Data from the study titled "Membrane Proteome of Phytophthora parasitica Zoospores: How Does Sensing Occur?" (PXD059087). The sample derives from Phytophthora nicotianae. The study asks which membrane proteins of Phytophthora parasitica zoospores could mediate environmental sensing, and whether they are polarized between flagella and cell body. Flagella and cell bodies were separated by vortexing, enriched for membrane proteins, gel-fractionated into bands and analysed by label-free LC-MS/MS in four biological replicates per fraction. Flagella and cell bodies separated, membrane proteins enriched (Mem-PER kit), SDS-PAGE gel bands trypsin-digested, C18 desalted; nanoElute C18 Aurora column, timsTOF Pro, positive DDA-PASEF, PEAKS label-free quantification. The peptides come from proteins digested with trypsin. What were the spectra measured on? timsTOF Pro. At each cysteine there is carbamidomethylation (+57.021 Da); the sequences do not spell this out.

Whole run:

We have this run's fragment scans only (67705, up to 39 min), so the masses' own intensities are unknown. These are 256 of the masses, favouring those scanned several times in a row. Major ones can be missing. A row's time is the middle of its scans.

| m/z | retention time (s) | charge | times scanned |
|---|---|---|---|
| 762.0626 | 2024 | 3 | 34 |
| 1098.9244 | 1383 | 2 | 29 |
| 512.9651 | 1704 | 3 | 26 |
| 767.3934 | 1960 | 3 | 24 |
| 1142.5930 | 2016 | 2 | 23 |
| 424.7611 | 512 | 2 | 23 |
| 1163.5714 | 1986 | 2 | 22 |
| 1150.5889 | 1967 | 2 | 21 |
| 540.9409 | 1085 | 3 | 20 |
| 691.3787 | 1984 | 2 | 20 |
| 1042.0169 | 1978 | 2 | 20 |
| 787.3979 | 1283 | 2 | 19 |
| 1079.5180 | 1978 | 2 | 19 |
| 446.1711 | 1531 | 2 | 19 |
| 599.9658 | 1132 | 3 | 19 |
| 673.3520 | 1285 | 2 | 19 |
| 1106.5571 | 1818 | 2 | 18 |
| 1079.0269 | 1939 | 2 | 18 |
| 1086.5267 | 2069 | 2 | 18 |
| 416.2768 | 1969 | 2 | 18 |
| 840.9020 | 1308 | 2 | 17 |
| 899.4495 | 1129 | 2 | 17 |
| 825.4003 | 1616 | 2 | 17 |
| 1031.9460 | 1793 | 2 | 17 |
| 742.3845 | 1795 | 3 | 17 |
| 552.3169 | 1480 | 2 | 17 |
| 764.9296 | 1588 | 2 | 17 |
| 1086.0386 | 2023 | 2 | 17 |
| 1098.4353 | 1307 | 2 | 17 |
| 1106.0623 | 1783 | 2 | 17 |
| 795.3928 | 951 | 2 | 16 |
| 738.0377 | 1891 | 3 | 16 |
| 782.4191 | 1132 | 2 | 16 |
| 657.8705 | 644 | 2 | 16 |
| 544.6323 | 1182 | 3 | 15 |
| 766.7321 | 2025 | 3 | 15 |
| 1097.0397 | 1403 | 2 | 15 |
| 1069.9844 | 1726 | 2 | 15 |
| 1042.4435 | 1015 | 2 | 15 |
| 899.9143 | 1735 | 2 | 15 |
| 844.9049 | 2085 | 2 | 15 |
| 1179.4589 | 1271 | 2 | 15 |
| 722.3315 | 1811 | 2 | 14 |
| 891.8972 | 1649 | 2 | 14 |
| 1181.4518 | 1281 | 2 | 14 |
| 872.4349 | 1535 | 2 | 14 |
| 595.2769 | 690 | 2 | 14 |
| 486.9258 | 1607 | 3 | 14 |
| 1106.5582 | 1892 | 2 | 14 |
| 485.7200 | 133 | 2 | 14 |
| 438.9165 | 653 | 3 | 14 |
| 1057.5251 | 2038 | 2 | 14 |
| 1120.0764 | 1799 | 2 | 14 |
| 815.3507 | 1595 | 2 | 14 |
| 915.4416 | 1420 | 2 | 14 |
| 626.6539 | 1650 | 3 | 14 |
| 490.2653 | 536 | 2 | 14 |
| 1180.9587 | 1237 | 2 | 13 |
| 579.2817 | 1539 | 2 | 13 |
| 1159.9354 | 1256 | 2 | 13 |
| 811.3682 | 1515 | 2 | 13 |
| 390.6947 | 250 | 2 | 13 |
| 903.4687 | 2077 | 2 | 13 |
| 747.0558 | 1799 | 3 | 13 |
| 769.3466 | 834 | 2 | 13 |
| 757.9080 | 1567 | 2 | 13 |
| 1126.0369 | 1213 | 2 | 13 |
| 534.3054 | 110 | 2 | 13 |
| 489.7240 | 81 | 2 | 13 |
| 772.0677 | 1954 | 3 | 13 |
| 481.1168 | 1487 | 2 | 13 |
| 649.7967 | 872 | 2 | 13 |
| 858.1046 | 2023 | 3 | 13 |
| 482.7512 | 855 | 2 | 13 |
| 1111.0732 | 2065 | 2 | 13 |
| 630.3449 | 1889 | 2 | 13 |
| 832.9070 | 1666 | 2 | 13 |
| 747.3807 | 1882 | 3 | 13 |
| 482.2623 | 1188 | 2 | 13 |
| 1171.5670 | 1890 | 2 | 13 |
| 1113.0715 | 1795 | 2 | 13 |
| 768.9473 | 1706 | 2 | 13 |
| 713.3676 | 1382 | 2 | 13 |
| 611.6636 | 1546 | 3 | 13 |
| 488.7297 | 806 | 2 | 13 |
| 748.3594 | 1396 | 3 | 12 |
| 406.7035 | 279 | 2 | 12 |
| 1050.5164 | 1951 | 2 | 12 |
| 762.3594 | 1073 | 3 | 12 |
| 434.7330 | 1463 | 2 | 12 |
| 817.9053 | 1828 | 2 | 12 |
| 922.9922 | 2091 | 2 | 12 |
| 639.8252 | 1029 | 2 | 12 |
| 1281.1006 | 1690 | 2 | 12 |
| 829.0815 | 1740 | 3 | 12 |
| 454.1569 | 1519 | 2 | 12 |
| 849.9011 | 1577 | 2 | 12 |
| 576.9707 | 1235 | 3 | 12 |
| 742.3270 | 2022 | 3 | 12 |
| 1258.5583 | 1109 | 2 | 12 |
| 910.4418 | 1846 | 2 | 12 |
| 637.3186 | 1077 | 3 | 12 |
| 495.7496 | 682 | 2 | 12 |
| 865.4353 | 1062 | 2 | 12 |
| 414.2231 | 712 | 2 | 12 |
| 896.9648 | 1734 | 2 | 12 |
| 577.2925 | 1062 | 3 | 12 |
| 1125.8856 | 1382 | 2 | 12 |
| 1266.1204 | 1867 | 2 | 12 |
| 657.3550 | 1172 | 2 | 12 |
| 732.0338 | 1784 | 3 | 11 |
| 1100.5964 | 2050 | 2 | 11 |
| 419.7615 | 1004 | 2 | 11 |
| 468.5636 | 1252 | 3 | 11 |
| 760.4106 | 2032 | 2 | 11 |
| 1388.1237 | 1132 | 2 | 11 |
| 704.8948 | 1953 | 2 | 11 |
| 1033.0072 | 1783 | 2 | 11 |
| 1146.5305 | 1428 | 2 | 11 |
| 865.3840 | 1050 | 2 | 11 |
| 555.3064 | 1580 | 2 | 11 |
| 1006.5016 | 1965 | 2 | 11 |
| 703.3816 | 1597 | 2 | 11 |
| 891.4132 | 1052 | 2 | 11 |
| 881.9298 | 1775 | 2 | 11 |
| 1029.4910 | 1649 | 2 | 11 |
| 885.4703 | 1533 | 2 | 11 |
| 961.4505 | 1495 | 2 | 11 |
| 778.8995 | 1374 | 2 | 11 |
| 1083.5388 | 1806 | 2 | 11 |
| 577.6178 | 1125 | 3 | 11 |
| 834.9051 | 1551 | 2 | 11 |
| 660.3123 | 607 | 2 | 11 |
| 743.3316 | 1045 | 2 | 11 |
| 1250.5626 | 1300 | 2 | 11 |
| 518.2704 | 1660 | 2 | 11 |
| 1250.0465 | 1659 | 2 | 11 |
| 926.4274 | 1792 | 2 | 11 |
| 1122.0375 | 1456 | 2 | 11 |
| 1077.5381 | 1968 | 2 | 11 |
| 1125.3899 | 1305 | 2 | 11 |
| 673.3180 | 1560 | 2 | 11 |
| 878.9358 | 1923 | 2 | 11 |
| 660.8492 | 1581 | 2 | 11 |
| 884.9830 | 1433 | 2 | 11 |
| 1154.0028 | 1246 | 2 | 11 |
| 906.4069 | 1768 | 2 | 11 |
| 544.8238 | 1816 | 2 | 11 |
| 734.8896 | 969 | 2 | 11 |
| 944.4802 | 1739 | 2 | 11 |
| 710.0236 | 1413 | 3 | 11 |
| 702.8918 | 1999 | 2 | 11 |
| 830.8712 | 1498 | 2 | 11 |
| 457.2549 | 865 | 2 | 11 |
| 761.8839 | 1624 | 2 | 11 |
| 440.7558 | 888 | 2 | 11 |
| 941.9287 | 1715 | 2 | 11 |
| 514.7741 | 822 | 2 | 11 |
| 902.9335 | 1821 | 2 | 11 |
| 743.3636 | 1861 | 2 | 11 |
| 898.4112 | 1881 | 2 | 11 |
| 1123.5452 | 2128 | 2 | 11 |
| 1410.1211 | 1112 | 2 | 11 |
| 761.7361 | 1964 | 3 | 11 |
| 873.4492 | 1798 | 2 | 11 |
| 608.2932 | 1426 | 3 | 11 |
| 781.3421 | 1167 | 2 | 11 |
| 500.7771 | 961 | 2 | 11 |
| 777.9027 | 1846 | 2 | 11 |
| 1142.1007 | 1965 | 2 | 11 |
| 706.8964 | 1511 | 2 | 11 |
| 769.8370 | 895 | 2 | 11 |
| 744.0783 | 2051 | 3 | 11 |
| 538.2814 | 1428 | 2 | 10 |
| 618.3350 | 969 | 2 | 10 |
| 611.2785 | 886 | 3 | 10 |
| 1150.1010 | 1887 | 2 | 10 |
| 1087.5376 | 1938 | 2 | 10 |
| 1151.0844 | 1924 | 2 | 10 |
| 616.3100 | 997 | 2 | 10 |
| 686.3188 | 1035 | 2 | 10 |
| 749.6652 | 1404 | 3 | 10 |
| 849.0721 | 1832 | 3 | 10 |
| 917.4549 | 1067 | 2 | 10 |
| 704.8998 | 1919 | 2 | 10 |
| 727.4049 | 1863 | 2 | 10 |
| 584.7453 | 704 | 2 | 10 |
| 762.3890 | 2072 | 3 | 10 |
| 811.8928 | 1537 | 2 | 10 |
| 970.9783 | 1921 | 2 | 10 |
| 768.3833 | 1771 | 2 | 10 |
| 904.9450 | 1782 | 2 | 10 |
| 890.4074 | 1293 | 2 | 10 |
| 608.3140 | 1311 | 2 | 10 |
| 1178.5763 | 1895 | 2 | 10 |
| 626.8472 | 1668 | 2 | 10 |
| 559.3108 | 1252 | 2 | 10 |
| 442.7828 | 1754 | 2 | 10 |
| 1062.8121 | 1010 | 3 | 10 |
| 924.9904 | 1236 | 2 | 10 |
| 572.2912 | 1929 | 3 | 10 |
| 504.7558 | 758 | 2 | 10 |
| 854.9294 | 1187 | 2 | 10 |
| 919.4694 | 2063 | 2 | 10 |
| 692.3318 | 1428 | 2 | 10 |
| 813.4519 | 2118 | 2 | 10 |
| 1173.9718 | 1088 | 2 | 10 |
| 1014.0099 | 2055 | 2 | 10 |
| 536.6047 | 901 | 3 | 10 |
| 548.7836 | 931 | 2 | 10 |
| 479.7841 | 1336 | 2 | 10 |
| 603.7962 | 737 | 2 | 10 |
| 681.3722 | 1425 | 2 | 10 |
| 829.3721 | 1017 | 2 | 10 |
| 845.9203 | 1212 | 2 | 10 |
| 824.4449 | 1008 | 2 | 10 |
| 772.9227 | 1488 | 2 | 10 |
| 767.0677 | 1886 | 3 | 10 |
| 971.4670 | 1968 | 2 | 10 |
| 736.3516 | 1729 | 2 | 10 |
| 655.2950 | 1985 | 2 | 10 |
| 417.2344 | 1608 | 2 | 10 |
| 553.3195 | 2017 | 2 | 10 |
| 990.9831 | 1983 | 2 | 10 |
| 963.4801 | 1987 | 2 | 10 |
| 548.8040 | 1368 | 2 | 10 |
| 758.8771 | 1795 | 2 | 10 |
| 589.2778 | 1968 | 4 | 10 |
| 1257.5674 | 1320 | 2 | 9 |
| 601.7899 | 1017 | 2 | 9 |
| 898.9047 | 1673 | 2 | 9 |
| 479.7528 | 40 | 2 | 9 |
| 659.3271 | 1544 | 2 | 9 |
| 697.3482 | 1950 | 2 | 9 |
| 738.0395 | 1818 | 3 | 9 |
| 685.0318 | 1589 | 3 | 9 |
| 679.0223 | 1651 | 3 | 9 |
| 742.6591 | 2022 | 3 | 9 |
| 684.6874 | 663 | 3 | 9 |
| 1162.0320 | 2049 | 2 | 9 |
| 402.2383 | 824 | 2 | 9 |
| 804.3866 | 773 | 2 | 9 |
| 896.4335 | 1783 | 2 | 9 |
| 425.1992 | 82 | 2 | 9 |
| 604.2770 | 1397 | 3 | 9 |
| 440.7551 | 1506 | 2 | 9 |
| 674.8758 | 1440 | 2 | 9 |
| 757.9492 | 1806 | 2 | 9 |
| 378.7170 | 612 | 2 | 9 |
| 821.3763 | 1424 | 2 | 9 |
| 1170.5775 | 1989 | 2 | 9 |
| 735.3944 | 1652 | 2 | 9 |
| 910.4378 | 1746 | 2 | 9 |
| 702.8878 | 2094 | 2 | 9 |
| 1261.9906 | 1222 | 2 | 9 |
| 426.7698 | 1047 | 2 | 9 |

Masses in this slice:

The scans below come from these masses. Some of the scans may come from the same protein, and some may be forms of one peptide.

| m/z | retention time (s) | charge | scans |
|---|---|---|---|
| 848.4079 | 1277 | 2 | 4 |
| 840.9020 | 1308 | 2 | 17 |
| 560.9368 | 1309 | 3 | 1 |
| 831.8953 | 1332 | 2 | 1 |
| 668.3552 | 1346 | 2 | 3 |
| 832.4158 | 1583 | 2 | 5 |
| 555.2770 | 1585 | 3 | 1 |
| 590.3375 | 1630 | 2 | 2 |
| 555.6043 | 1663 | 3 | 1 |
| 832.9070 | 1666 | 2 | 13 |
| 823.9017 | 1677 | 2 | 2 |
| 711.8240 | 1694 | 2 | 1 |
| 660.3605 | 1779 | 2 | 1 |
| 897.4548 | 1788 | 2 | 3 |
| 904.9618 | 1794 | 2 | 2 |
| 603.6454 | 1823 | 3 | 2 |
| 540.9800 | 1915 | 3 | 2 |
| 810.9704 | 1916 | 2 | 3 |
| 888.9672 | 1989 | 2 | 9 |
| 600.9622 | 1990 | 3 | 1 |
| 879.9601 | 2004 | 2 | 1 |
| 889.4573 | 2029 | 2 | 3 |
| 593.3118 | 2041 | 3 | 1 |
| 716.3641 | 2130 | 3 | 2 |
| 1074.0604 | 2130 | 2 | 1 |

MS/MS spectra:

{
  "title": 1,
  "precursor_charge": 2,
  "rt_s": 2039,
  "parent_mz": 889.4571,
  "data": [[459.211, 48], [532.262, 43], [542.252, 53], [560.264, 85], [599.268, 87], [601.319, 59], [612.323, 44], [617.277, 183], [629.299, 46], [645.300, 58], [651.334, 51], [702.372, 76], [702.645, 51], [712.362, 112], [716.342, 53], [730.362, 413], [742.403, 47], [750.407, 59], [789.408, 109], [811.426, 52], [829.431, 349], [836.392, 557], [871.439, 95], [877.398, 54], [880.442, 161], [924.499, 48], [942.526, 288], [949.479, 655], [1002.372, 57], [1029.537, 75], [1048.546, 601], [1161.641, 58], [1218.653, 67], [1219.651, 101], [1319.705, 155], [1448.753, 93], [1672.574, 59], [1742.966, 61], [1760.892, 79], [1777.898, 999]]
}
Annotated peaks: p at 1777.898 | y9 at 949.479 | y10 at 1048.546 | y8 at 836.392 | b7 at 730.362 | b8 at 829.431 | b9 at 942.526 | b6 at 617.277 | p-18(2+) at 880.442 | y13 at 1319.705 | b7-18 at 712.362 | y15(2+) at 789.408 | y12 iso1 at 1219.651 | y14 at 1448.753 | b6-18 at 599.268 | b5 at 560.264 | a7 at 702.372 | b10 at 1029.537 | y12 at 1218.653 | y12-17(2+) at 601.319 | y11 at 1161.641 | b5-18 at 542.252 | b8-18 at 811.426 | b9-18 at 924.499 | b4 at 459.211 | a5 at 532.262
Hits: {"SLQ[+0.9840]ETGIVLSMSDGIAR": 0.95}
From: ATP synthase subunit alpha (atp1, A0A222AK68)

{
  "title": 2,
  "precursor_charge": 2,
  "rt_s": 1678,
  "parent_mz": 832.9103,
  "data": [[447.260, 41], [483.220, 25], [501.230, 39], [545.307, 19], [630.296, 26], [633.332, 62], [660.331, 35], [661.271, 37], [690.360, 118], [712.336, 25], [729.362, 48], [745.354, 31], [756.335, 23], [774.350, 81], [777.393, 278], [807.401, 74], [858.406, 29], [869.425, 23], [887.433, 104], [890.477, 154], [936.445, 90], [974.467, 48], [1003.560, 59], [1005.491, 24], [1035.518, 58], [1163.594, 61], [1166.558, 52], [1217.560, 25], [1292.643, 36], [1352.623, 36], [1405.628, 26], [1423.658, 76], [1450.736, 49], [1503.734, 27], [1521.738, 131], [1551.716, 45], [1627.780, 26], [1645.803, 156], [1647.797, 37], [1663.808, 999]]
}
Annotated peaks: y8 at 936.445 | y13 at 1423.658 | y7 at 807.401 | y9 at 1035.518 | y10 at 1166.558 | b7 at 729.362 | y14 at 1551.716 | y12 at 1352.623 | y6 at 660.331 | b8 at 858.406 | b13 at 1405.628 | b6 at 630.296 | y13(2+) at 712.336 | y5 at 545.307
Hits: {"IQAGEMVEFN[+0.9840]NGNIK": 0.75, "IQAGEMVEFNN[+0.9840]GNIK": 0.20}
The fragments leave the site open.
From: ATP synthase subunit alpha (atp1, A0A222AK68)

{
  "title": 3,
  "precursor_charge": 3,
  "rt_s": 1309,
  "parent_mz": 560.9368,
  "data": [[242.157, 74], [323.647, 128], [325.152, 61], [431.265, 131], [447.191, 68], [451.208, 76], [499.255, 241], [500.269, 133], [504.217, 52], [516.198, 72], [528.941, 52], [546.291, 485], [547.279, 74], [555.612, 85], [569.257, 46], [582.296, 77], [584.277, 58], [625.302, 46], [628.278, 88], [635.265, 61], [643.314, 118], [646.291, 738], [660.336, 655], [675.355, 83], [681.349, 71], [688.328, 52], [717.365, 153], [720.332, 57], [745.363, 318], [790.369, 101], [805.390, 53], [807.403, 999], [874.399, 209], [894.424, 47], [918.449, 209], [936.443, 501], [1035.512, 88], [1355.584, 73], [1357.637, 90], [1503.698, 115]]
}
Annotated peaks: y7 at 807.403 | b6 at 646.291 | y6 at 660.336 | y8 at 936.443 | y5 at 546.291 | b7 at 745.363 | b5 at 499.255 | b8 at 874.399 | y8-18 at 918.449 | a7 at 717.365 | y4 at 431.265 | y6-17 at 643.314 | y7-17 at 790.369 | b6-18 at 628.278 | y9 at 1035.512 | b6-64 at 582.296 | y13(2+) at 720.332 | y13-64(2+) at 688.328
Hits: {"IQAGEM[+15.9949]VEFNN[+0.9840]GNIK": 0.98}
From: ATP synthase subunit alpha (atp1, A0A222AK68)

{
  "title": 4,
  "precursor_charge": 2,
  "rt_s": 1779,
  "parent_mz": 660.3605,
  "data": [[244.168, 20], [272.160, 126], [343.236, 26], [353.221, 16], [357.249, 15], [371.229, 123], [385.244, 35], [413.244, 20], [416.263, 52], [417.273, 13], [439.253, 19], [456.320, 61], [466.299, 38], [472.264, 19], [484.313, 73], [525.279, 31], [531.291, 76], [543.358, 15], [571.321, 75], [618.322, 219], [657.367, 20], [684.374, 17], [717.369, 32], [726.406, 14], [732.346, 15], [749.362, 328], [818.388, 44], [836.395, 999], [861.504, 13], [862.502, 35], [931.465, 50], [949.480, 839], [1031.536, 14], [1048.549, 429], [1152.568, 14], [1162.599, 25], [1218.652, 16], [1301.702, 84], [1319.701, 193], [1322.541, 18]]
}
Relative to scan 1, this peptide measures about 458.19 Da lighter. The peaks in common include that scan's y8, y9, y10 and y12. Shifted by that mass: scan 1's b8 to 371.229 (b4 here).
Annotated peaks: y8 at 836.395 | y9 at 949.480 | y10 at 1048.549 | y7 at 749.362 | y6 at 618.322 | p at 1319.701 | b3 at 272.160 | b4 at 371.229 | y5 at 531.291 | b5 at 484.313 | a5 at 456.320 | y4 at 416.263 | y9-18 at 931.465 | y8-18 at 818.388 | b5-18 at 466.299 | a4 at 343.236 | a3 at 244.168 | b7-18 at 684.374 | y12 at 1218.652 | b4-18 at 353.221
Hits: {"TGIVLSMSDGIAR": 0.99}
From: ATP synthase subunit alpha (atp1, A0A222AK68)

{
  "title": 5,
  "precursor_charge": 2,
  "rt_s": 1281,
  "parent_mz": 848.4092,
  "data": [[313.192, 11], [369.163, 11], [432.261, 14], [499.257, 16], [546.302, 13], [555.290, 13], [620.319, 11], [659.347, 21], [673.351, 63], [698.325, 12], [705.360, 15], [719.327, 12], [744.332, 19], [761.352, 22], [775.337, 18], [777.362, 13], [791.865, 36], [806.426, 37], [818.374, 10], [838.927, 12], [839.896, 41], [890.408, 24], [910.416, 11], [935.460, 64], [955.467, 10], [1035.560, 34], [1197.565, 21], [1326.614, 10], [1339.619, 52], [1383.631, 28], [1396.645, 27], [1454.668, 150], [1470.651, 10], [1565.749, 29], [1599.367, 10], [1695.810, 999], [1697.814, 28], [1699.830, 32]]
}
Annotated peaks: p at 1695.810 | y13 at 1454.668 | y8 at 935.460 | p-17(2+) at 839.896 | y7 at 806.426 | y14(2+) at 791.865 | y12 at 1383.631 | b8 at 890.408 | b7 at 761.352 | y6 at 659.347 | y10 at 1197.565 | b7-17 at 744.332 | b5 at 499.257 | y13-17(2+) at 719.327 | b3 at 313.192 | y11 at 1326.614
Hits: {"IQAGEM[+31.9898]VEFNNGNIK": 0.90}
From: ATP synthase subunit alpha (atp1, A0A222AK68)

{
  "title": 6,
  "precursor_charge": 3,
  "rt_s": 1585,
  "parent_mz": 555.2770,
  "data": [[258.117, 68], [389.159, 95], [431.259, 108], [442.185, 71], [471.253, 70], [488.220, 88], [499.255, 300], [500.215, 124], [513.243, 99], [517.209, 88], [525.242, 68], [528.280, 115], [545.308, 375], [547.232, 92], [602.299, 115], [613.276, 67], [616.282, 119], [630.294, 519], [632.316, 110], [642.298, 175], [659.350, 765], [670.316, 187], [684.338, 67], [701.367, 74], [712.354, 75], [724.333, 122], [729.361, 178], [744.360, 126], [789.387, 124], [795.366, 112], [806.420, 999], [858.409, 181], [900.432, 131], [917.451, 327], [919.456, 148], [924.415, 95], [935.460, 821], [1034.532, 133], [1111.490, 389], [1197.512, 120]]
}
Against scan 5, this peptide measures about 31.99 Da lighter. Recurring here: scan 5's b5, y6, y7 and y8. Shifted by that mass: scan 5's b7 to 729.361, b8 to 858.409.
Annotated peaks: y7 at 806.420 | y8 at 935.460 | y6 at 659.350 | b6 at 630.294 | y5 at 545.308 | y8-18 at 917.451 | b5 at 499.255 | b8 at 858.409 | b7 at 729.361 | y9 at 1034.532 | y7-17 at 789.387 | y5-17 at 528.280 | a6 at 602.299 | y4 at 431.259 | a7 at 701.367 | b6-17 at 613.276
Hits: {"IQAGEMVEFNNGNIK": 0.99}
From: ATP synthase subunit alpha (atp1, A0A222AK68)

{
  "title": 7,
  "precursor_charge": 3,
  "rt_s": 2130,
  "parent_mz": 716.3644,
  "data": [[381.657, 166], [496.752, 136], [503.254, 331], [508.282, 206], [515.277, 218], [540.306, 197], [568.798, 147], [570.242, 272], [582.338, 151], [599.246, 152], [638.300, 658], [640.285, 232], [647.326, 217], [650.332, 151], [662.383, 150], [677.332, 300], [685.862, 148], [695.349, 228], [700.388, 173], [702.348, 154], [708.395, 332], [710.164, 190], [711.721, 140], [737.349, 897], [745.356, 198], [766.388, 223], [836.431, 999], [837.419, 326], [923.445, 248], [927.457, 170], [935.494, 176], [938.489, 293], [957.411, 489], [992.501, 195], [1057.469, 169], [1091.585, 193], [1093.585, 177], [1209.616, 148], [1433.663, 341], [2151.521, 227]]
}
Annotated peaks: y7 at 836.431 | y6 at 737.349 | y5 at 638.300 | y14(2+) at 766.388 | b7 at 745.356 | y9 at 992.501 | y10 at 1091.585 | y8 at 935.494 | y9(2+) at 496.752
Hits: {"GM[+15.9949]ALNLEPDVVGVVVFSNDR": 0.90}
From: ATP synthase subunit alpha (atp1, A0A222AK68)

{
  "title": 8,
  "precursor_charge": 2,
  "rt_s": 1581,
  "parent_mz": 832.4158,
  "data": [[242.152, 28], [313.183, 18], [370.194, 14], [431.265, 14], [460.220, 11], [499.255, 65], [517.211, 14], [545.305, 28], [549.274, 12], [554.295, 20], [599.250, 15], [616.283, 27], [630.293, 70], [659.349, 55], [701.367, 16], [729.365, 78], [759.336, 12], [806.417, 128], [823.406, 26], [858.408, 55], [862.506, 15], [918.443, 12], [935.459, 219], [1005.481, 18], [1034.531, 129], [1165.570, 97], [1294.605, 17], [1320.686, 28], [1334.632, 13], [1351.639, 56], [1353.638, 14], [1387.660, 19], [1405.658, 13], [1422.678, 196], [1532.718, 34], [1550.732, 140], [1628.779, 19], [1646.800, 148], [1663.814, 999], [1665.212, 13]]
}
The same neutral mass as scan 6, at another charge and at about the same time. Shared peaks include scan 6's b7, b8, y4, y5, y6, y7, y8 and y9.
Annotated peaks: p at 1663.814 | y8 at 935.459 | y13 at 1422.678 | y14 at 1550.732 | y9 at 1034.531 | y7 at 806.417 | y10 at 1165.570 | b7 at 729.365 | b6 at 630.293 | b5 at 499.255 | y12 at 1351.639 | y6 at 659.349 | b8 at 858.408 | y14-18 at 1532.718 | y5 at 545.305 | b2 at 242.152 | p-18(2+) at 823.406 | b3 at 313.183 | b9 at 1005.481 | y11 at 1294.605 | a7 at 701.367 | y4 at 431.265 | y13-17 at 1405.658 | y8-17 at 918.443
Hits: {"IQAGEMVEFNNGNIK": 0.99}
From: ATP synthase subunit alpha (atp1, A0A222AK68)

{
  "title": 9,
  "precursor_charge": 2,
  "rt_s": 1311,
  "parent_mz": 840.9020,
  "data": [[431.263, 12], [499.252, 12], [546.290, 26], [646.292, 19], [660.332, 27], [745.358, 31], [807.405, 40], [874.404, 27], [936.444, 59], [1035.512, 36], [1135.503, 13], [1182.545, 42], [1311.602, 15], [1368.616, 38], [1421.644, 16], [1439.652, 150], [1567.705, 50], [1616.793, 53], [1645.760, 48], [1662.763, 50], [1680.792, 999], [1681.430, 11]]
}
Same neutral mass as scan 3, in a different charge state and at about the same time. Shared peaks include scan 3's b7, b8, y4, y5, y6, y7, y8 and y9.
Annotated peaks: p at 1680.792 | y13 at 1439.652 | y8 at 936.444 | y14 at 1567.705 | y10 at 1182.545 | y7 at 807.405 | y12 at 1368.616 | y9 at 1035.512 | b7 at 745.358 | b8 at 874.404 | y6 at 660.332 | y5 at 546.290 | b6 at 646.292 | y13-18 at 1421.644 | y11 at 1311.602 | b10 at 1135.503 | y4 at 431.263 | b5 at 499.252
Hits: {"IQAGEM[+15.9949]VEFNN[+0.9840]GNIK": 0.98}
From: ATP synthase subunit alpha (atp1, A0A222AK68)

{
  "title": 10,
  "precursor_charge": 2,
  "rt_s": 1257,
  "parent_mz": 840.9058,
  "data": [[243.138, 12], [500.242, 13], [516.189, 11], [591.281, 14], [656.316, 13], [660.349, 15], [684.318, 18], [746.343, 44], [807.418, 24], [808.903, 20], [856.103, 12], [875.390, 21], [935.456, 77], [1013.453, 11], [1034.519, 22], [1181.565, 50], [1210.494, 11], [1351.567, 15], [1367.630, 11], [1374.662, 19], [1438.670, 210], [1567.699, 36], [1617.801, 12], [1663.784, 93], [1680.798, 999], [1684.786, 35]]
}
Against scan 8, the neutral mass is about 16.98 Da heavier. Shared peaks include that scan's y8 and y9. Shifted by that mass: scan 8's b7 to 746.343, b8 to 875.390, y14 to 1567.699.
Annotated peaks: p at 1680.798 | y13 at 1438.670 | y8 at 935.456 | y10 at 1181.565 | b7 at 746.343 | y14 at 1567.699 | y9 at 1034.519 | b8 at 875.390 | p-64(2+) at 808.903 | y13-64 at 1374.662 | y12(2+) at 684.318 | y10(2+) at 591.281 | b5 at 500.242 | b2 at 243.138 | y12 at 1367.630
Hits: {"IQ[+0.9840]AGEM[+15.9949]VEFNNGNIK": 0.98}
From: ATP synthase subunit alpha (atp1, A0A222AK68)

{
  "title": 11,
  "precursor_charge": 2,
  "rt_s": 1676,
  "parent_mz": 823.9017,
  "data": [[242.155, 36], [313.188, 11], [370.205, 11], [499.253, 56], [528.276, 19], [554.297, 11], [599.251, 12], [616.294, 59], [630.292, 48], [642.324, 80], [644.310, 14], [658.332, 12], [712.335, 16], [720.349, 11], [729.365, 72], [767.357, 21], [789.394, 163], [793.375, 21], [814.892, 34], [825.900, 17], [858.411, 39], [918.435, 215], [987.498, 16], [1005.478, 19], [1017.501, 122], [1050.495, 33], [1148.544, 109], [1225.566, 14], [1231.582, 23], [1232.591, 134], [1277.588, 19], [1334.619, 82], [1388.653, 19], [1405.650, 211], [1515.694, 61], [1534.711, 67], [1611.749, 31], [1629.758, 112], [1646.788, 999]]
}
Annotated peaks: p at 1646.788 | y8 at 918.435 | y13 at 1405.650 | y7 at 789.394 | y9 at 1017.501 | y10 at 1148.544 | y12 at 1334.619 | y6 at 642.324 | b7 at 729.365 | y14-18 at 1515.694 | b5 at 499.253 | b6 at 630.292 | b8 at 858.411 | p-18(2+) at 814.892 | y14(2+) at 767.357 | y5 at 528.276 | y11 at 1277.588 | b9 at 1005.478 | b7-17 at 712.335 | b3 at 313.188 | b4 at 370.205
Hits: {"IQAGEMVEFNN[-17.0265]GNIK": 0.30, "IQAGEMVEFNNGN[-17.0265]IK": 0.30, "IQAGEMVEFN[-17.0265]NGNIK": 0.10, "anything else": 0.30}
The fragments leave the site open.
From: ATP synthase subunit alpha (atp1, A0A222AK68), if the peptide is right

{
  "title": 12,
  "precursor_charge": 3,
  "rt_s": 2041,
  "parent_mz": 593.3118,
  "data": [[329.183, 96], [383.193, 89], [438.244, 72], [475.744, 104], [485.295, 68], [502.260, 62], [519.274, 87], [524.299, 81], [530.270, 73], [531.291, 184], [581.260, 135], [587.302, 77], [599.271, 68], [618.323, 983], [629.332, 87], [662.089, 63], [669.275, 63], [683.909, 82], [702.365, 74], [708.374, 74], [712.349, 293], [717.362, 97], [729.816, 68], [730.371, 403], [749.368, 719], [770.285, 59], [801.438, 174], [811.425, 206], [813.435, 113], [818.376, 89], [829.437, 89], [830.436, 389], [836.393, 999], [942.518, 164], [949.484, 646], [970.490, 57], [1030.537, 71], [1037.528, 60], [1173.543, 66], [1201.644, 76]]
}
Same neutral mass as scan 1, in a different charge state and at about the same time. The peaks in common include scan 1's b7, b8, b9, y8 and y9.
Annotated peaks: y8 at 836.393 | y6 at 618.323 | y7 at 749.368 | y9 at 949.484 | b7 at 730.371 | b7-18 at 712.349 | b8-18 at 811.425 | y5 at 531.291 | a8 at 801.438 | b9 at 942.518 | y8-18 at 818.376 | b8 at 829.437 | p-18(3+) at 587.302 | y12-17 at 1201.644 | y10-18 at 1030.537 | b6-18 at 599.271
Hits: {"SLQ[+0.9840]ETGIVLSMSDGIAR": 0.50, "anything else": 0.50}
From: ATP synthase subunit alpha (atp1, A0A222AK68), if the peptide is right

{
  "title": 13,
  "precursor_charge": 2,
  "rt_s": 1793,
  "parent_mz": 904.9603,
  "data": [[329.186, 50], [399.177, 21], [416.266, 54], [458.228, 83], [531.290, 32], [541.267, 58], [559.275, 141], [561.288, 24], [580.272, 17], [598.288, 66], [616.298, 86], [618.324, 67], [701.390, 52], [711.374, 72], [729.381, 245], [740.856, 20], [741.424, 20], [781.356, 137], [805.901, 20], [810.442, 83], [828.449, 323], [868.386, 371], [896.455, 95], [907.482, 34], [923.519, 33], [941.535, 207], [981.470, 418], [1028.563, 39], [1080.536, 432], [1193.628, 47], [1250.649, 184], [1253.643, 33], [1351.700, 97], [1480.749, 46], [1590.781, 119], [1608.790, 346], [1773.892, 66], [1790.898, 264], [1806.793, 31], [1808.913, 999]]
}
Against scan 4, this peptide measures about 489.20 Da heavier. Shared peaks include that scan's y4, y5 and y6.
Annotated peaks: p at 1808.913 | y10 at 1080.536 | y9 at 981.470 | y8 at 868.386 | y15 at 1608.790 | b8 at 828.449 | b7 at 729.381 | b9 at 941.535 | y12 at 1250.649 | b5 at 559.275 | y7 at 781.356 | y15-18 at 1590.781 | y13 at 1351.700 | p-17(2+) at 896.455 | b6 at 616.298 | b4 at 458.228 | b8-18 at 810.442 | b7-18 at 711.374 | y6 at 618.324 | b6-18 at 598.288 | b5-18 at 541.267 | y4 at 416.266 | a7 at 701.390 | b3 at 329.186 | y11 at 1193.628 | y14 at 1480.749 | b10 at 1028.563 | b9-18 at 923.519 | y5 at 531.290
Hits: {"SLQETGIVLSM[+31.9898]SDGIAR": 0.90}
From: ATP synthase subunit alpha (atp1, A0A222AK68)

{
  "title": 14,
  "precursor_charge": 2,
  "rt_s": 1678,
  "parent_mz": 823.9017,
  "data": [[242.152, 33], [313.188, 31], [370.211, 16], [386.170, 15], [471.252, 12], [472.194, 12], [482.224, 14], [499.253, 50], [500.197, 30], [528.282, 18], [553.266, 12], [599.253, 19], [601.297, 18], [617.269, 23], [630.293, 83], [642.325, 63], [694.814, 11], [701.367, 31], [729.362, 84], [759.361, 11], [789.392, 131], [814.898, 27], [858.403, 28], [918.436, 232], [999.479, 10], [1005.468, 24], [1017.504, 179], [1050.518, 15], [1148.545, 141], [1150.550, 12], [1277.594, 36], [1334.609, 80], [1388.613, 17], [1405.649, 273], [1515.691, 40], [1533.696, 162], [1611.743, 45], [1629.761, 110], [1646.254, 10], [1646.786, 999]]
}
Annotated peaks: p at 1646.786 | y13 at 1405.649 | y8 at 918.436 | y9 at 1017.504 | y14 at 1533.696 | y10 at 1148.545 | y7 at 789.392 | b7 at 729.362 | b6 at 630.293 | y12 at 1334.609 | y6 at 642.325 | b5 at 499.253 | y14-18 at 1515.691 | y11 at 1277.594 | b2 at 242.152 | a7 at 701.367 | b3 at 313.188 | b8 at 858.403 | p-18(2+) at 814.898 | b9 at 1005.468 | y5 at 528.282 | y13-17 at 1388.613 | b4 at 370.211 | int(QAGE) at 386.170 | b5-17 at 482.224 | y13-17(2+) at 694.814
Hits: {"IQAGEMVEFNN[-17.0265]GNIK": 0.30, "IQAGEMVEFNNGN[-17.0265]IK": 0.30, "IQAGEMVEFN[-17.0265]NGNIK": 0.10, "anything else": 0.30}
The fragments leave the site open.
From: ATP synthase subunit alpha (atp1, A0A222AK68), if the peptide is right

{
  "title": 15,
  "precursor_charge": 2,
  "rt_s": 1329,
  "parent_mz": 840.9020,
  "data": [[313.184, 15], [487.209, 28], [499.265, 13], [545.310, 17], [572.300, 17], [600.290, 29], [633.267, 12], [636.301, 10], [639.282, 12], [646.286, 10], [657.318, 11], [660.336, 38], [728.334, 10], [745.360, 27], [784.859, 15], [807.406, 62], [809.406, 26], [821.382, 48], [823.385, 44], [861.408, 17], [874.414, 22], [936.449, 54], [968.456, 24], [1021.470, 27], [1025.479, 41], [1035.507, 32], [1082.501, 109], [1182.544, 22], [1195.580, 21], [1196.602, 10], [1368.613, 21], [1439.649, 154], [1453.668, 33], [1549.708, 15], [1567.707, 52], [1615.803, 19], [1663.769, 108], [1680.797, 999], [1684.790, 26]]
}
Same precursor as scan 9 and at about the same time. A modification may sit on another residue here, which would move the fragments between the two sites. Recurring here: that scan's y6, y7, y8, y9, y10, y12, y13 and y14.
Annotated peaks: p at 1680.797 | y13 at 1439.649 | y7 at 807.406 | y8 at 936.449 | y14 at 1567.707 | y6 at 660.336 | y9 at 1035.507 | b9 at 1021.470 | b7 at 745.360 | b8 at 874.414 | y10 at 1182.544 | y12 at 1368.613 | y5 at 545.310 | y14-18 at 1549.708 | b3 at 313.184 | b6 at 646.286 | b7-17 at 728.334
Hits: {"IQAGEM[+15.9949]VEFN[+0.9840]NGNIK": 0.60, "IQAGEM[+15.9949]VEFNN[+0.9840]GNIK": 0.30, "IQAGEM[+15.9949]VEFNNGN[+0.9840]IK": 0.05}
The fragments leave the site open.
From: ATP synthase subunit alpha (atp1, A0A222AK68)

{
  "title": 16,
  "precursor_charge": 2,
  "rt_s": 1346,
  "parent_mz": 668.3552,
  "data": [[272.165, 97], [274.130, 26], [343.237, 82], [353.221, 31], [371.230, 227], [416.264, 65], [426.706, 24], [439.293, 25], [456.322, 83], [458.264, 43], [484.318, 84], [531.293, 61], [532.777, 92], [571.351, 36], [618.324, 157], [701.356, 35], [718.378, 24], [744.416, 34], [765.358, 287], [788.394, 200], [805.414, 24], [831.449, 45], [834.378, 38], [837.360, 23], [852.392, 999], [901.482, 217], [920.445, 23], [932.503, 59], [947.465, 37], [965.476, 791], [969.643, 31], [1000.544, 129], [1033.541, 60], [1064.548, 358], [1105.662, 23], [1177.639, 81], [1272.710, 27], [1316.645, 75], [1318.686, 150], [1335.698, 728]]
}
Compared with scan 4, the neutral mass is about 15.99 Da heavier. Shared peaks include scan 4's b3, b4, b5, y4, y5 and y6. Shifted by that mass: scan 4's y7 to 765.358, y8 to 852.392, y9 to 965.476, y10 to 1064.548.
Annotated peaks: y8 at 852.392 | y9 at 965.476 | p at 1335.698 | y10 at 1064.548 | y7 at 765.358 | b4 at 371.230 | y9-64 at 901.482 | y8-64 at 788.394 | y6 at 618.324 | y10-64 at 1000.544 | b3 at 272.165 | y10(2+) at 532.777 | b5 at 484.318 | a5 at 456.322 | a4 at 343.237 | y11 at 1177.639 | y4 at 416.264 | y5 at 531.293 | y8-18 at 834.378 | y9-18 at 947.465 | b6 at 571.351 | b4-18 at 353.221 | b7 at 718.378 | b8 at 805.414 | y8(2+) at 426.706 | b9 at 920.445
Hits: {"TGIVLSM[+15.9949]SDGIAR": 0.99}
From: ATP synthase subunit alpha (atp1, A0A222AK68)

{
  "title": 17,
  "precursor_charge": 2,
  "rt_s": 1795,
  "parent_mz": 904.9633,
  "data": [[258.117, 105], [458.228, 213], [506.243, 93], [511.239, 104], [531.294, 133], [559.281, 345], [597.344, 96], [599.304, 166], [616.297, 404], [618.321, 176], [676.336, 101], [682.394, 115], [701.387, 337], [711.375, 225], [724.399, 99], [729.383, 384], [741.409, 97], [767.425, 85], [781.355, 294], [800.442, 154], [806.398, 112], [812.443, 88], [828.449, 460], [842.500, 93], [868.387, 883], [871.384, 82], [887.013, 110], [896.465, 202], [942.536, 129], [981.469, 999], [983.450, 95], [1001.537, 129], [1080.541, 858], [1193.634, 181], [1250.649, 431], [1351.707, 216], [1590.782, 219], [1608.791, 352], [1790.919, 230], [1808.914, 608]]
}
Same precursor as scan 13 and at about the same time. The peaks in common include that scan's y7, y8, y9, y10, y11, y12, y13 and y15.
Annotated peaks: y9 at 981.469 | y8 at 868.387 | y10 at 1080.541 | p at 1808.914 | b8 at 828.449 | y12 at 1250.649 | b6 at 616.297 | b7 at 729.383 | y15 at 1608.791 | b5 at 559.281 | a7 at 701.387 | y7 at 781.355 | b7-18 at 711.375 | y15-18 at 1590.782 | y13 at 1351.707 | b4 at 458.228 | y11 at 1193.634 | y6 at 618.321 | y5 at 531.294
Hits: {"SLQETGIVLSM[+31.9898]SDGIAR": 0.90}
From: ATP synthase subunit alpha (atp1, A0A222AK68)

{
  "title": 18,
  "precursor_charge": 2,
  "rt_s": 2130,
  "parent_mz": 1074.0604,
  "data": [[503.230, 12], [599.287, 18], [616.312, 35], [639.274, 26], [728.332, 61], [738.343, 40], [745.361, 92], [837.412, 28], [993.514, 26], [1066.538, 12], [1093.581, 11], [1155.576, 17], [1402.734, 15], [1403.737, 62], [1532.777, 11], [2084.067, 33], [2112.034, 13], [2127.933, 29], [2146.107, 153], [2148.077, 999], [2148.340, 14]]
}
Annotated peaks: b7 at 745.361 | b7-17 at 728.332 | b6 at 616.312 | b6-17 at 599.287 | b11 at 1155.576 | y13 at 1402.734 | b5 at 503.230
Hits: {"GM[+15.9949]ALNLEPDVVGVVVFSNDR": 0.60, "anything else": 0.40}
From: ATP synthase subunit alpha (atp1, A0A222AK68), if the peptide is right

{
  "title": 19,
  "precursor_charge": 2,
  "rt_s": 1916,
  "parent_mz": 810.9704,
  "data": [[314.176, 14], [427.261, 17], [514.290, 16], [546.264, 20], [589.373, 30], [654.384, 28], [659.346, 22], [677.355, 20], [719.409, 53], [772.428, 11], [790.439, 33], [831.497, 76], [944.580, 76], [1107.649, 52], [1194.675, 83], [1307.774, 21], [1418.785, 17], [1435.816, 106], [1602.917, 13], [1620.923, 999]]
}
Annotated peaks: p at 1620.923 | y10 at 1194.675 | y8 at 944.580 | y7 at 831.497 | y9 at 1107.649 | b7 at 790.439 | y5 at 589.373 | y11(2+) at 654.384 | b6-18 at 659.346 | y11 at 1307.774 | b6 at 677.355 | b4 at 427.261 | y12-18 at 1418.785 | b5 at 514.290 | b3 at 314.176 | b7-18 at 772.428
Hits: {"AIELSYILESNIKK": 0.90}
From: ATP synthase subunit alpha (atp1, A0A222AK68)

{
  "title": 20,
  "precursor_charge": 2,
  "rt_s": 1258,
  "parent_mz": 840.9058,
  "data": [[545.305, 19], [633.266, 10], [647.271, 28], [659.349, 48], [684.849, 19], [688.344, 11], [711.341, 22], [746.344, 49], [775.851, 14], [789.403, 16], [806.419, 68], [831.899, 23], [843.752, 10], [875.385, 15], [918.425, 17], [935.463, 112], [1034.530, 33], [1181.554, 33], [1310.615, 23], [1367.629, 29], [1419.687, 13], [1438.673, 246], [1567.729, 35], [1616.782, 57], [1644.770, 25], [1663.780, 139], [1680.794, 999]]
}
The same precursor as scan 10 and at about the same time. Shared peaks include that scan's b7, b8, y8, y9, y10, y12, y13 and y14.
Annotated peaks: p at 1680.794 | y13 at 1438.673 | y8 at 935.463 | y7 at 806.419 | b7 at 746.344 | y6 at 659.349 | y14 at 1567.729 | y9 at 1034.530 | y10 at 1181.554 | y12 at 1367.629 | b6 at 647.271 | y11 at 1310.615 | p-18(2+) at 831.899 | y5 at 545.305 | y8-17 at 918.425 | y7-17 at 789.403 | b8 at 875.385 | y14-17(2+) at 775.851
Hits: {"IQ[+0.9840]AGEM[+15.9949]VEFNNGNIK": 0.98}
From: ATP synthase subunit alpha (atp1, A0A222AK68)

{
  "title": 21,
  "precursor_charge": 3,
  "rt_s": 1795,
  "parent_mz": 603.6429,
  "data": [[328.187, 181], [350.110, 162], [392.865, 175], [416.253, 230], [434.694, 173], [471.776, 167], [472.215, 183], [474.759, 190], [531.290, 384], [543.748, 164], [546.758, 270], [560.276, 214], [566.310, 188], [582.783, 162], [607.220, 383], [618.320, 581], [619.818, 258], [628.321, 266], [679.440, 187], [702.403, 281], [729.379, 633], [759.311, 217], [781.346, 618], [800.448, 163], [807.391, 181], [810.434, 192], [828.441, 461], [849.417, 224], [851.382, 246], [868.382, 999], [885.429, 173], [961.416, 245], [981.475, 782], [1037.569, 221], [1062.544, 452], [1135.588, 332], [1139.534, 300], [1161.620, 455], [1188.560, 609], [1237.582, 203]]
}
Annotated peaks: y8 at 868.382 | y9 at 981.475 | b7 at 729.379 | y7 at 781.346 | y6 at 618.320 | b8 at 828.441 | y10-18 at 1062.544 | y5 at 531.290 | b8-18 at 810.434 | y8(2+) at 434.694 | a8 at 800.448
Hits: {"SLQETGIVLSM[+31.9898]SDGIAR": 0.40, "anything else": 0.60}
From: ATP synthase subunit alpha (atp1, A0A222AK68), if the peptide is right

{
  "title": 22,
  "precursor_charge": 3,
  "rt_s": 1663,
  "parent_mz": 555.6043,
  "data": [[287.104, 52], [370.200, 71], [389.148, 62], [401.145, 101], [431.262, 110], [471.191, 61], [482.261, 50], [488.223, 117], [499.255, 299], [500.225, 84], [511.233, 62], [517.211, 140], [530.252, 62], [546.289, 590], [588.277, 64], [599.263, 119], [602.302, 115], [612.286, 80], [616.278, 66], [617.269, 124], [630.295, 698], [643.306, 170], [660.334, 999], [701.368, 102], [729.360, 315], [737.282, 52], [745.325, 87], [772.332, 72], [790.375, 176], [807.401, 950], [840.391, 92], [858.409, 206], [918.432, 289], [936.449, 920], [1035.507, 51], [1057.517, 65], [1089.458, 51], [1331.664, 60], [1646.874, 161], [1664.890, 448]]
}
Relative to scan 8, the neutral mass is about 0.97 Da heavier. The peaks in common include scan 8's b5, b6, b7, b8 and y4. Shifted by that mass: scan 8's y5 to 546.289, y6 to 660.334, y7 to 807.401, y8 to 936.449, y9 to 1035.507.
Annotated peaks: y6 at 660.334 | y7 at 807.401 | y8 at 936.449 | b6 at 630.295 | y5 at 546.289 | b7 at 729.360 | b5 at 499.255 | y8-18 at 918.432 | b8 at 858.409 | y7-17 at 790.375 | y6-17 at 643.306 | a6 at 602.302 | y4 at 431.262 | a7 at 701.368 | int(NN[+0.9840]GN) at 401.145 | b8-18 at 840.391 | b6-18 at 612.286 | int(AGEM) at 389.148 | y9 at 1035.507
Hits: {"IQAGEMVEFNN[+0.9840]GNIK": 0.98}
From: ATP synthase subunit alpha (atp1, A0A222AK68)

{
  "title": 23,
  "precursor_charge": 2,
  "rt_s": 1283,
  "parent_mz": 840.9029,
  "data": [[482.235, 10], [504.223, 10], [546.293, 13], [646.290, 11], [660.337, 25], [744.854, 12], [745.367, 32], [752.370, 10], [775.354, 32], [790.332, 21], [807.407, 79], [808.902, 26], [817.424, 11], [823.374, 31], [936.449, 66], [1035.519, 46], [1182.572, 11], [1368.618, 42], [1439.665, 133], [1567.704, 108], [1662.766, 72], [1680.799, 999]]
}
The same precursor as scan 9 and at about the same time. The peaks in common include that scan's y5, y6, y7, y8, y9, y12, y13 and y14.
Annotated peaks: p at 1680.799 | y13 at 1439.665 | y14 at 1567.704 | y7 at 807.407 | y8 at 936.449 | y9 at 1035.519 | y12 at 1368.618 | y14-18(2+) at 775.354 | b7 at 745.367 | p-64(2+) at 808.902 | y6 at 660.337 | y5 at 546.293 | b6 at 646.290 | b5-17 at 482.235
Hits: {"IQAGEM[+15.9949]VEFNN[+0.9840]GNIK": 0.85, "IQAGEM[+15.9949]VEFNNGN[+0.9840]IK": 0.15}
The fragments leave the site open.
From: ATP synthase subunit alpha (atp1, A0A222AK68)

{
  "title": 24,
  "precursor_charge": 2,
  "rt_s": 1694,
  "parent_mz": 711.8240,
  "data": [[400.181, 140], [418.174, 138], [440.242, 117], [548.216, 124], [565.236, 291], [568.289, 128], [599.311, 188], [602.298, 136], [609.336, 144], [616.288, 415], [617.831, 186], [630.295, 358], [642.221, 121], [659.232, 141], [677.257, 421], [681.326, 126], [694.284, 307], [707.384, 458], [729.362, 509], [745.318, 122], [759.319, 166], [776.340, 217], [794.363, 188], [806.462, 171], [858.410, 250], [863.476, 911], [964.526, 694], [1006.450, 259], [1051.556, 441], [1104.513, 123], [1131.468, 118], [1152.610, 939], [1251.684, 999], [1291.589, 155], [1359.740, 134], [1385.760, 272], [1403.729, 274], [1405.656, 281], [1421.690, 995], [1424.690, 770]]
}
Compared with scan 6, the neutral mass is about 241.18 Da lighter. Recurring here: that scan's b6, b7 and b8. Shifted by that mass: that scan's y6 to 418.174 (y4 here), y7 to 565.236 (y5 here), y8 to 694.284 (y6 here).
Annotated peaks: b7 at 729.362 | y6-17 at 677.257 | b6 at 630.295 | y6 at 694.284 | y5 at 565.236 | b8 at 858.410 | y7-17 at 776.340 | y4 at 418.174 | a6 at 602.298 | y5-17 at 548.216
Hits: {"IQAGEMVEFNNGN": 0.90}
From: ATP synthase subunit alpha (atp1, A0A222AK68)

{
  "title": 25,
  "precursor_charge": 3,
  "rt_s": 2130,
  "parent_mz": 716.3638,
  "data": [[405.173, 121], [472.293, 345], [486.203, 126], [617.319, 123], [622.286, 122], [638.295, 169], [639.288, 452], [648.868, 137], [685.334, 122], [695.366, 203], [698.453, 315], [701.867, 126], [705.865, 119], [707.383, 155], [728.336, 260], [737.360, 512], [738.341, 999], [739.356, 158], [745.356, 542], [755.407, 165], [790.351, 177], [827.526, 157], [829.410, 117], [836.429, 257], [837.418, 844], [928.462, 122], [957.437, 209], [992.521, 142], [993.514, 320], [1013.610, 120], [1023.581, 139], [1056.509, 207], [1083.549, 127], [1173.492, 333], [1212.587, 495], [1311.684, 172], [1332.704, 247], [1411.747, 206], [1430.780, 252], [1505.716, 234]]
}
The same precursor as scan 7 and at about the same time. Shared peaks include that scan's b7, y5, y6, y7 and y9.
Annotated peaks: b7 at 745.356 | y6 at 737.360 | b12 at 1212.587 | b7-17 at 728.336 | y7 at 836.429 | b9 at 957.437 | b10 at 1056.509 | y5 at 638.295 | y9 at 992.521 | y13(2+) at 701.867 | b5-17 at 486.203
Hits: {"GM[+15.9949]ALNLEPDVVGVVVFSNDR": 0.90}
From: ATP synthase subunit alpha (atp1, A0A222AK68)

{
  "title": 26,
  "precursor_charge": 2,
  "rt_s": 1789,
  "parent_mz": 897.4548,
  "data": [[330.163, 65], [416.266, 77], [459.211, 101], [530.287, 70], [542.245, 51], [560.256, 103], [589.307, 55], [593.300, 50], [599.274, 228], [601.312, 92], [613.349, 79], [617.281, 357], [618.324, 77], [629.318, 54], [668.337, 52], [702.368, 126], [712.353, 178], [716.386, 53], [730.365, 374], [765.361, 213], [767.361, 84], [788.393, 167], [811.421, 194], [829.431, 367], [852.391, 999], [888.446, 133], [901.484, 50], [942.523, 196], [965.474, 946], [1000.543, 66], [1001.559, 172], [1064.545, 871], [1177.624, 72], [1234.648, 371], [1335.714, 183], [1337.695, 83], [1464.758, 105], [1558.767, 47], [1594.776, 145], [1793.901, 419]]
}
Compared with scan 1, the neutral mass is about 16.00 Da heavier. Shared peaks include scan 1's b4, b5, b6, b7, b8 and b9. Shifted by that mass: scan 1's y8 to 852.391, y9 to 965.474, y10 to 1064.545, y11 to 1177.624, y12 to 1234.648.
Annotated peaks: y8 at 852.391 | y9 at 965.474 | y10 at 1064.545 | p at 1793.901 | b7 at 730.365 | y12 at 1234.648 | b8 at 829.431 | b6 at 617.281 | b6-18 at 599.274 | y7 at 765.361 | b9 at 942.523 | b8-18 at 811.421 | y13 at 1335.714 | b7-18 at 712.353 | y15-18(2+) at 788.393 | p-18(2+) at 888.446 | a7 at 702.368 | y14 at 1464.758 | b5 at 560.256 | b4 at 459.211 | y6 at 618.324 | y4 at 416.266 | y11 at 1177.624 | y10-64 at 1000.543 | b3 at 330.163 | y11(2+) at 589.307 | b5-18 at 542.245 | y9-64 at 901.484
Hits: {"SLQ[+0.9840]ETGIVLSM[+15.9949]SDGIAR": 0.95}
From: ATP synthase subunit alpha (atp1, A0A222AK68)

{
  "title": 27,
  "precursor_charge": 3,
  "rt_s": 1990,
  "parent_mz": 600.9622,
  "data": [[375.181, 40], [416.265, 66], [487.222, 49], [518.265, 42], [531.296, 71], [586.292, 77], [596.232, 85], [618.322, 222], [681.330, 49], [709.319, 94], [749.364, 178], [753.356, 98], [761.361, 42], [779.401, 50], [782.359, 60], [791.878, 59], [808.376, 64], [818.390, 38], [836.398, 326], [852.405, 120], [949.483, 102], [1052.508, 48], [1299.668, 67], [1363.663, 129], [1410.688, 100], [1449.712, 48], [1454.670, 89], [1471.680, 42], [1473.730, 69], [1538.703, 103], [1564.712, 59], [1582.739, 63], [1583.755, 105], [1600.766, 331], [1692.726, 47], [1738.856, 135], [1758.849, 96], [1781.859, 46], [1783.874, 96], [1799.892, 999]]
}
Annotated peaks: y15 at 1600.766 | y8 at 836.398 | y6 at 618.322 | y7 at 749.364 | b8 at 852.405 | y15-17 at 1583.755 | b15-17 at 1538.703 | y9 at 949.483 | y14-18 at 1454.670 | y5 at 531.296 | y4 at 416.265 | y15-18 at 1582.739 | y15-18(2+) at 791.878 | b10 at 1052.508 | y7(2+) at 375.181 | y8-18 at 818.390
Hits: {"SLQETGIVLSMSDGIAR, carrying an aluminium ion in place of three protons (+23.958 Da) at an undetermined site": 0.40, "anything else": 0.60}
From: ATP synthase subunit alpha (atp1, A0A222AK68), if the peptide is right

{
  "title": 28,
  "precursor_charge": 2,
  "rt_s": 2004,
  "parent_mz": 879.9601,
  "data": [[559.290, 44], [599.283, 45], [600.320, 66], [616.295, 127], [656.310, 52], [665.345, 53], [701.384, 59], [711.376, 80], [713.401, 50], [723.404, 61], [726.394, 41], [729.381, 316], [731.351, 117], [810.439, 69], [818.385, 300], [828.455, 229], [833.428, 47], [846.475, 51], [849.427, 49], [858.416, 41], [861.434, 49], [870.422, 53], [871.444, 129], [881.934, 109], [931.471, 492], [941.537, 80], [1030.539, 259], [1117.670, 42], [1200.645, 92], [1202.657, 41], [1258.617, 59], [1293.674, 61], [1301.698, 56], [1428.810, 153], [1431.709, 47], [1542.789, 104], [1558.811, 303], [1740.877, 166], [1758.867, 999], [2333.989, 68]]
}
Compared with scan 13, this peptide measures about 50.00 Da lighter. Recurring here: that scan's b6, b7, b8 and b9. Shifted by that mass: that scan's y7 to 731.351, y8 to 818.385, y9 to 931.471, y10 to 1030.539, y12 to 1200.645.
Annotated peaks: y9 at 931.471 | b7 at 729.381 | y15 at 1558.811 | y8 at 818.385 | y10 at 1030.539 | b8 at 828.455 | p-17(2+) at 871.444 | b6 at 616.295 | y7 at 731.351 | y12 at 1200.645 | b9 at 941.537 | b7-18 at 711.376 | b8-18 at 810.439 | y6 at 600.320 | a7 at 701.384 | y13 at 1301.698
Hits: {"SLQETGIVLSMSD[-18.0106]GIAR": 0.60, "SLQETGIVLSMS[-18.0106]DGIAR": 0.25, "anything else": 0.15}
The fragments leave the site open.
From: ATP synthase subunit alpha (atp1, A0A222AK68)

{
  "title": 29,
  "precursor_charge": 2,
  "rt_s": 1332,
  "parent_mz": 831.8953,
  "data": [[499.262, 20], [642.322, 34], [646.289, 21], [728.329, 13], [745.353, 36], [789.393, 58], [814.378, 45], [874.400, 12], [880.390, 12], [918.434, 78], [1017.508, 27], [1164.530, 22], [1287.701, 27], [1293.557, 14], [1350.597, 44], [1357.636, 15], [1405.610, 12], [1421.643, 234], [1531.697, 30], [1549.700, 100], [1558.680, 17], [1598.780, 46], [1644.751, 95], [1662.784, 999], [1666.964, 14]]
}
Annotated peaks: p at 1662.784 | y13 at 1421.643 | y14 at 1549.700 | y8 at 918.434 | y7 at 789.393 | y12 at 1350.597 | b7 at 745.353 | y6 at 642.322 | y14-18 at 1531.697 | y9 at 1017.508 | y10 at 1164.530 | b6 at 646.289 | y13-64 at 1357.636 | b7-17 at 728.329 | b8 at 874.400
Hits: {"IQAGEM[+15.9949]VEFNN[-17.0265]GNIK": 0.25, "IQAGEM[+15.9949]VEFNNGN[-17.0265]IK": 0.25, "IQAGEM[+15.9949]VEFN[-17.0265]NGNIK": 0.25, "anything else": 0.25}
The fragments leave the site open.
From: ATP synthase subunit alpha (atp1, A0A222AK68), if the peptide is right

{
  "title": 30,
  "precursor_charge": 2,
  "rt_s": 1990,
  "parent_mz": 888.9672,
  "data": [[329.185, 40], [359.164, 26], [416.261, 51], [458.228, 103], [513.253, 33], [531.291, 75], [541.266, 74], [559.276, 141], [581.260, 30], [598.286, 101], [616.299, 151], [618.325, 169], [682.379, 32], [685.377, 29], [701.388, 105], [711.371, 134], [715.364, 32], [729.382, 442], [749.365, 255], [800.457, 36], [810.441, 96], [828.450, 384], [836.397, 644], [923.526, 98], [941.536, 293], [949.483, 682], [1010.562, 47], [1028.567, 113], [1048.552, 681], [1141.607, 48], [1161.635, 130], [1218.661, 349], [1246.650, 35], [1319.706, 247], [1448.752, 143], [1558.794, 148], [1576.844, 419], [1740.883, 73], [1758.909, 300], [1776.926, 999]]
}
Relative to scan 1, this peptide measures about 0.98 Da lighter. Recurring here: scan 1's y8, y9, y10, y11, y12, y13 and y14. Moved by the same mass: that scan's b4 to 458.228, b5 to 559.276, b6 to 616.299, b7 to 729.382, b8 to 828.450.
Annotated peaks: p at 1776.926 | y9 at 949.483 | y10 at 1048.552 | y8 at 836.397 | b7 at 729.382 | b8 at 828.450 | y12 at 1218.661 | b9 at 941.536 | y7 at 749.365 | y13 at 1319.706 | y6 at 618.325 | b6 at 616.299 | y15-18 at 1558.794 | y14 at 1448.752 | b5 at 559.276 | b7-18 at 711.371 | y11 at 1161.635 | b10 at 1028.567 | a7 at 701.388 | b4 at 458.228 | b6-18 at 598.286 | b9-18 at 923.526 | b8-18 at 810.441 | y5 at 531.291 | b5-18 at 541.266 | y4 at 416.261 | b11-18 at 1141.607 | b10-18 at 1010.562 | b3 at 329.185 | a8 at 800.457 | b12 at 1246.650
Hits: {"SLQETGIVLSMSDGIAR": 0.99}
From: ATP synthase subunit alpha (atp1, A0A222AK68)

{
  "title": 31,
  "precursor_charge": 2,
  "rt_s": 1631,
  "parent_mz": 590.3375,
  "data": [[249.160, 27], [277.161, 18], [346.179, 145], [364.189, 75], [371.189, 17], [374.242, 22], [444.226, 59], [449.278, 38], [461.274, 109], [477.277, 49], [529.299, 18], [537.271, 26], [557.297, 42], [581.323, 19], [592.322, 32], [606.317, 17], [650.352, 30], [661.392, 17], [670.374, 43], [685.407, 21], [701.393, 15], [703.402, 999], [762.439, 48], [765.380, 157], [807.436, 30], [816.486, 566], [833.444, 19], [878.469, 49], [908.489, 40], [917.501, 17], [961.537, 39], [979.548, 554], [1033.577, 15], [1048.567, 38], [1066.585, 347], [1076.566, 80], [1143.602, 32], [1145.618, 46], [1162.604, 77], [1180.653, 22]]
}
Annotated peaks: y6 at 703.402 | y7 at 816.486 | y8 at 979.548 | y9 at 1066.585 | b3-18 at 346.179 | y4 at 461.274 | b3 at 364.189 | b4 at 477.277 | y8-18 at 961.537 | a4 at 449.278 | y9-18 at 1048.567 | y3 at 374.242 | b6-18 at 701.393
Hits: {"LSYILESNIK": 0.99}
From: ATP synthase subunit alpha (atp1, A0A222AK68)

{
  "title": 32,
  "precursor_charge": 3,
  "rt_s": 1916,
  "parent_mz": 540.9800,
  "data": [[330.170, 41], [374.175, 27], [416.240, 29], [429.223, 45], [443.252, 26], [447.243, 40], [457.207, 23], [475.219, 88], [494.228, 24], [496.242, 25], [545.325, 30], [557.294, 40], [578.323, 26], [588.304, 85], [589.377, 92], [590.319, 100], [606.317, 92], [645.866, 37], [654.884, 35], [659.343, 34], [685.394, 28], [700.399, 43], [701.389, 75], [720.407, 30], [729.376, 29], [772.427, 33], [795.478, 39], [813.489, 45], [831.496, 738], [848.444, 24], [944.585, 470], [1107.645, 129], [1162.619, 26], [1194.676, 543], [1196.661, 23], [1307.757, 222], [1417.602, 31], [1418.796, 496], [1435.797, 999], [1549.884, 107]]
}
Same neutral mass as scan 19, in a different charge state and at about the same time. Shared peaks include scan 19's y5, y7, y8, y9, y10 and y11.
Annotated peaks: y7 at 831.496 | y10 at 1194.676 | y12-18 at 1418.796 | y8 at 944.585 | y11 at 1307.757 | y9 at 1107.645 | y13 at 1549.884 | y5 at 589.377 | y6-17 at 701.389 | y7-18 at 813.489 | y6-18 at 700.399 | y11-17(2+) at 645.866 | b6-18 at 659.343 | b7-18 at 772.427 | y9-18(2+) at 545.325 | int(IELS) at 443.252
Hits: {"AIELSYILESNIKK": 0.99}
From: ATP synthase subunit alpha (atp1, A0A222AK68)

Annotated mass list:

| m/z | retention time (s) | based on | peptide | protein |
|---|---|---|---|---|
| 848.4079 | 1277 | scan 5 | IQAGEM[+31.9898]VEFNNGNIK | atp1 |
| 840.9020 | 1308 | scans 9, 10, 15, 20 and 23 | IQ[+0.9840]AGEM[+15.9949]VEFNNGNIK | atp1 |
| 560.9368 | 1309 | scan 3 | IQAGEM[+15.9949]VEFNN[+0.9840]GNIK | atp1 |
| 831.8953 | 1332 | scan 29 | IQAGEM[+15.9949]VEFNN[-17.0265]GNIK (only a guess) | atp1, if the peptide is right |
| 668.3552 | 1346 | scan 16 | TGIVLSM[+15.9949]SDGIAR | atp1 |
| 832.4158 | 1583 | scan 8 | IQAGEMVEFNNGNIK | atp1 |
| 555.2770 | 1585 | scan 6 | IQAGEMVEFNNGNIK | atp1 |
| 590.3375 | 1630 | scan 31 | LSYILESNIK | atp1 |
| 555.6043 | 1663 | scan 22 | IQAGEMVEFNN[+0.9840]GNIK | atp1 |
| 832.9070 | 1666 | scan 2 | IQAGEMVEFN[+0.9840]NGNIK (site uncertain) | atp1 |
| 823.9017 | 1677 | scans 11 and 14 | IQAGEMVEFNN[-17.0265]GNIK (only a guess) | atp1, if the peptide is right |
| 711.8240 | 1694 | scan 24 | IQAGEMVEFNNGN | atp1 |
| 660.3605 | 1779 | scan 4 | TGIVLSMSDGIAR | atp1 |
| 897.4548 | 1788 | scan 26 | SLQ[+0.9840]ETGIVLSM[+15.9949]SDGIAR | atp1 |
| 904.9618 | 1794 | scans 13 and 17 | SLQETGIVLSM[+31.9898]SDGIAR | atp1 |
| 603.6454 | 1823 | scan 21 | SLQETGIVLSM[+31.9898]SDGIAR (only a guess) | atp1, if the peptide is right |
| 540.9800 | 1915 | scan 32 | AIELSYILESNIKK | atp1 |
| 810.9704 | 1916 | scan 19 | AIELSYILESNIKK | atp1 |
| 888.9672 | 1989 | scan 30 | SLQETGIVLSMSDGIAR | atp1 |
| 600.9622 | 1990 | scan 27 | SLQETGIVLSMSDGIAR, carrying an aluminium ion in place of three protons (+23.958 Da) at an undetermined site (only a guess) | atp1, if the peptide is right |
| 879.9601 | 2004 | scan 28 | SLQETGIVLSMSD[-18.0106]GIAR (site uncertain) | atp1 |
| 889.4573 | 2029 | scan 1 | SLQ[+0.9840]ETGIVLSMSDGIAR | atp1 |
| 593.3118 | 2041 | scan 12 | SLQ[+0.9840]ETGIVLSMSDGIAR (uncertain) | atp1, if the peptide is right |
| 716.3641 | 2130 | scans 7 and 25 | GM[+15.9949]ALNLEPDVVGVVVFSNDR | atp1 |
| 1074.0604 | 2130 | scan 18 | GM[+15.9949]ALNLEPDVVGVVVFSNDR (uncertain) | atp1, if the peptide is right |

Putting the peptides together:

- Scans 1, 2, 3, 4, 5, 6, 7, 8, 9, 10, 13, 15, 16, 17, 19, 20, 22, 23, 24, 25, 26, 28, 30, 31 and 32: 7 peptides of ATP synthase subunit alpha (atp1, A0A222AK68). These scans cover residues 2-15, 21-37 and 44-78 of its 509 residues. Scans 11, 12, 14, 18, 21, 27 and 29 may belong here too.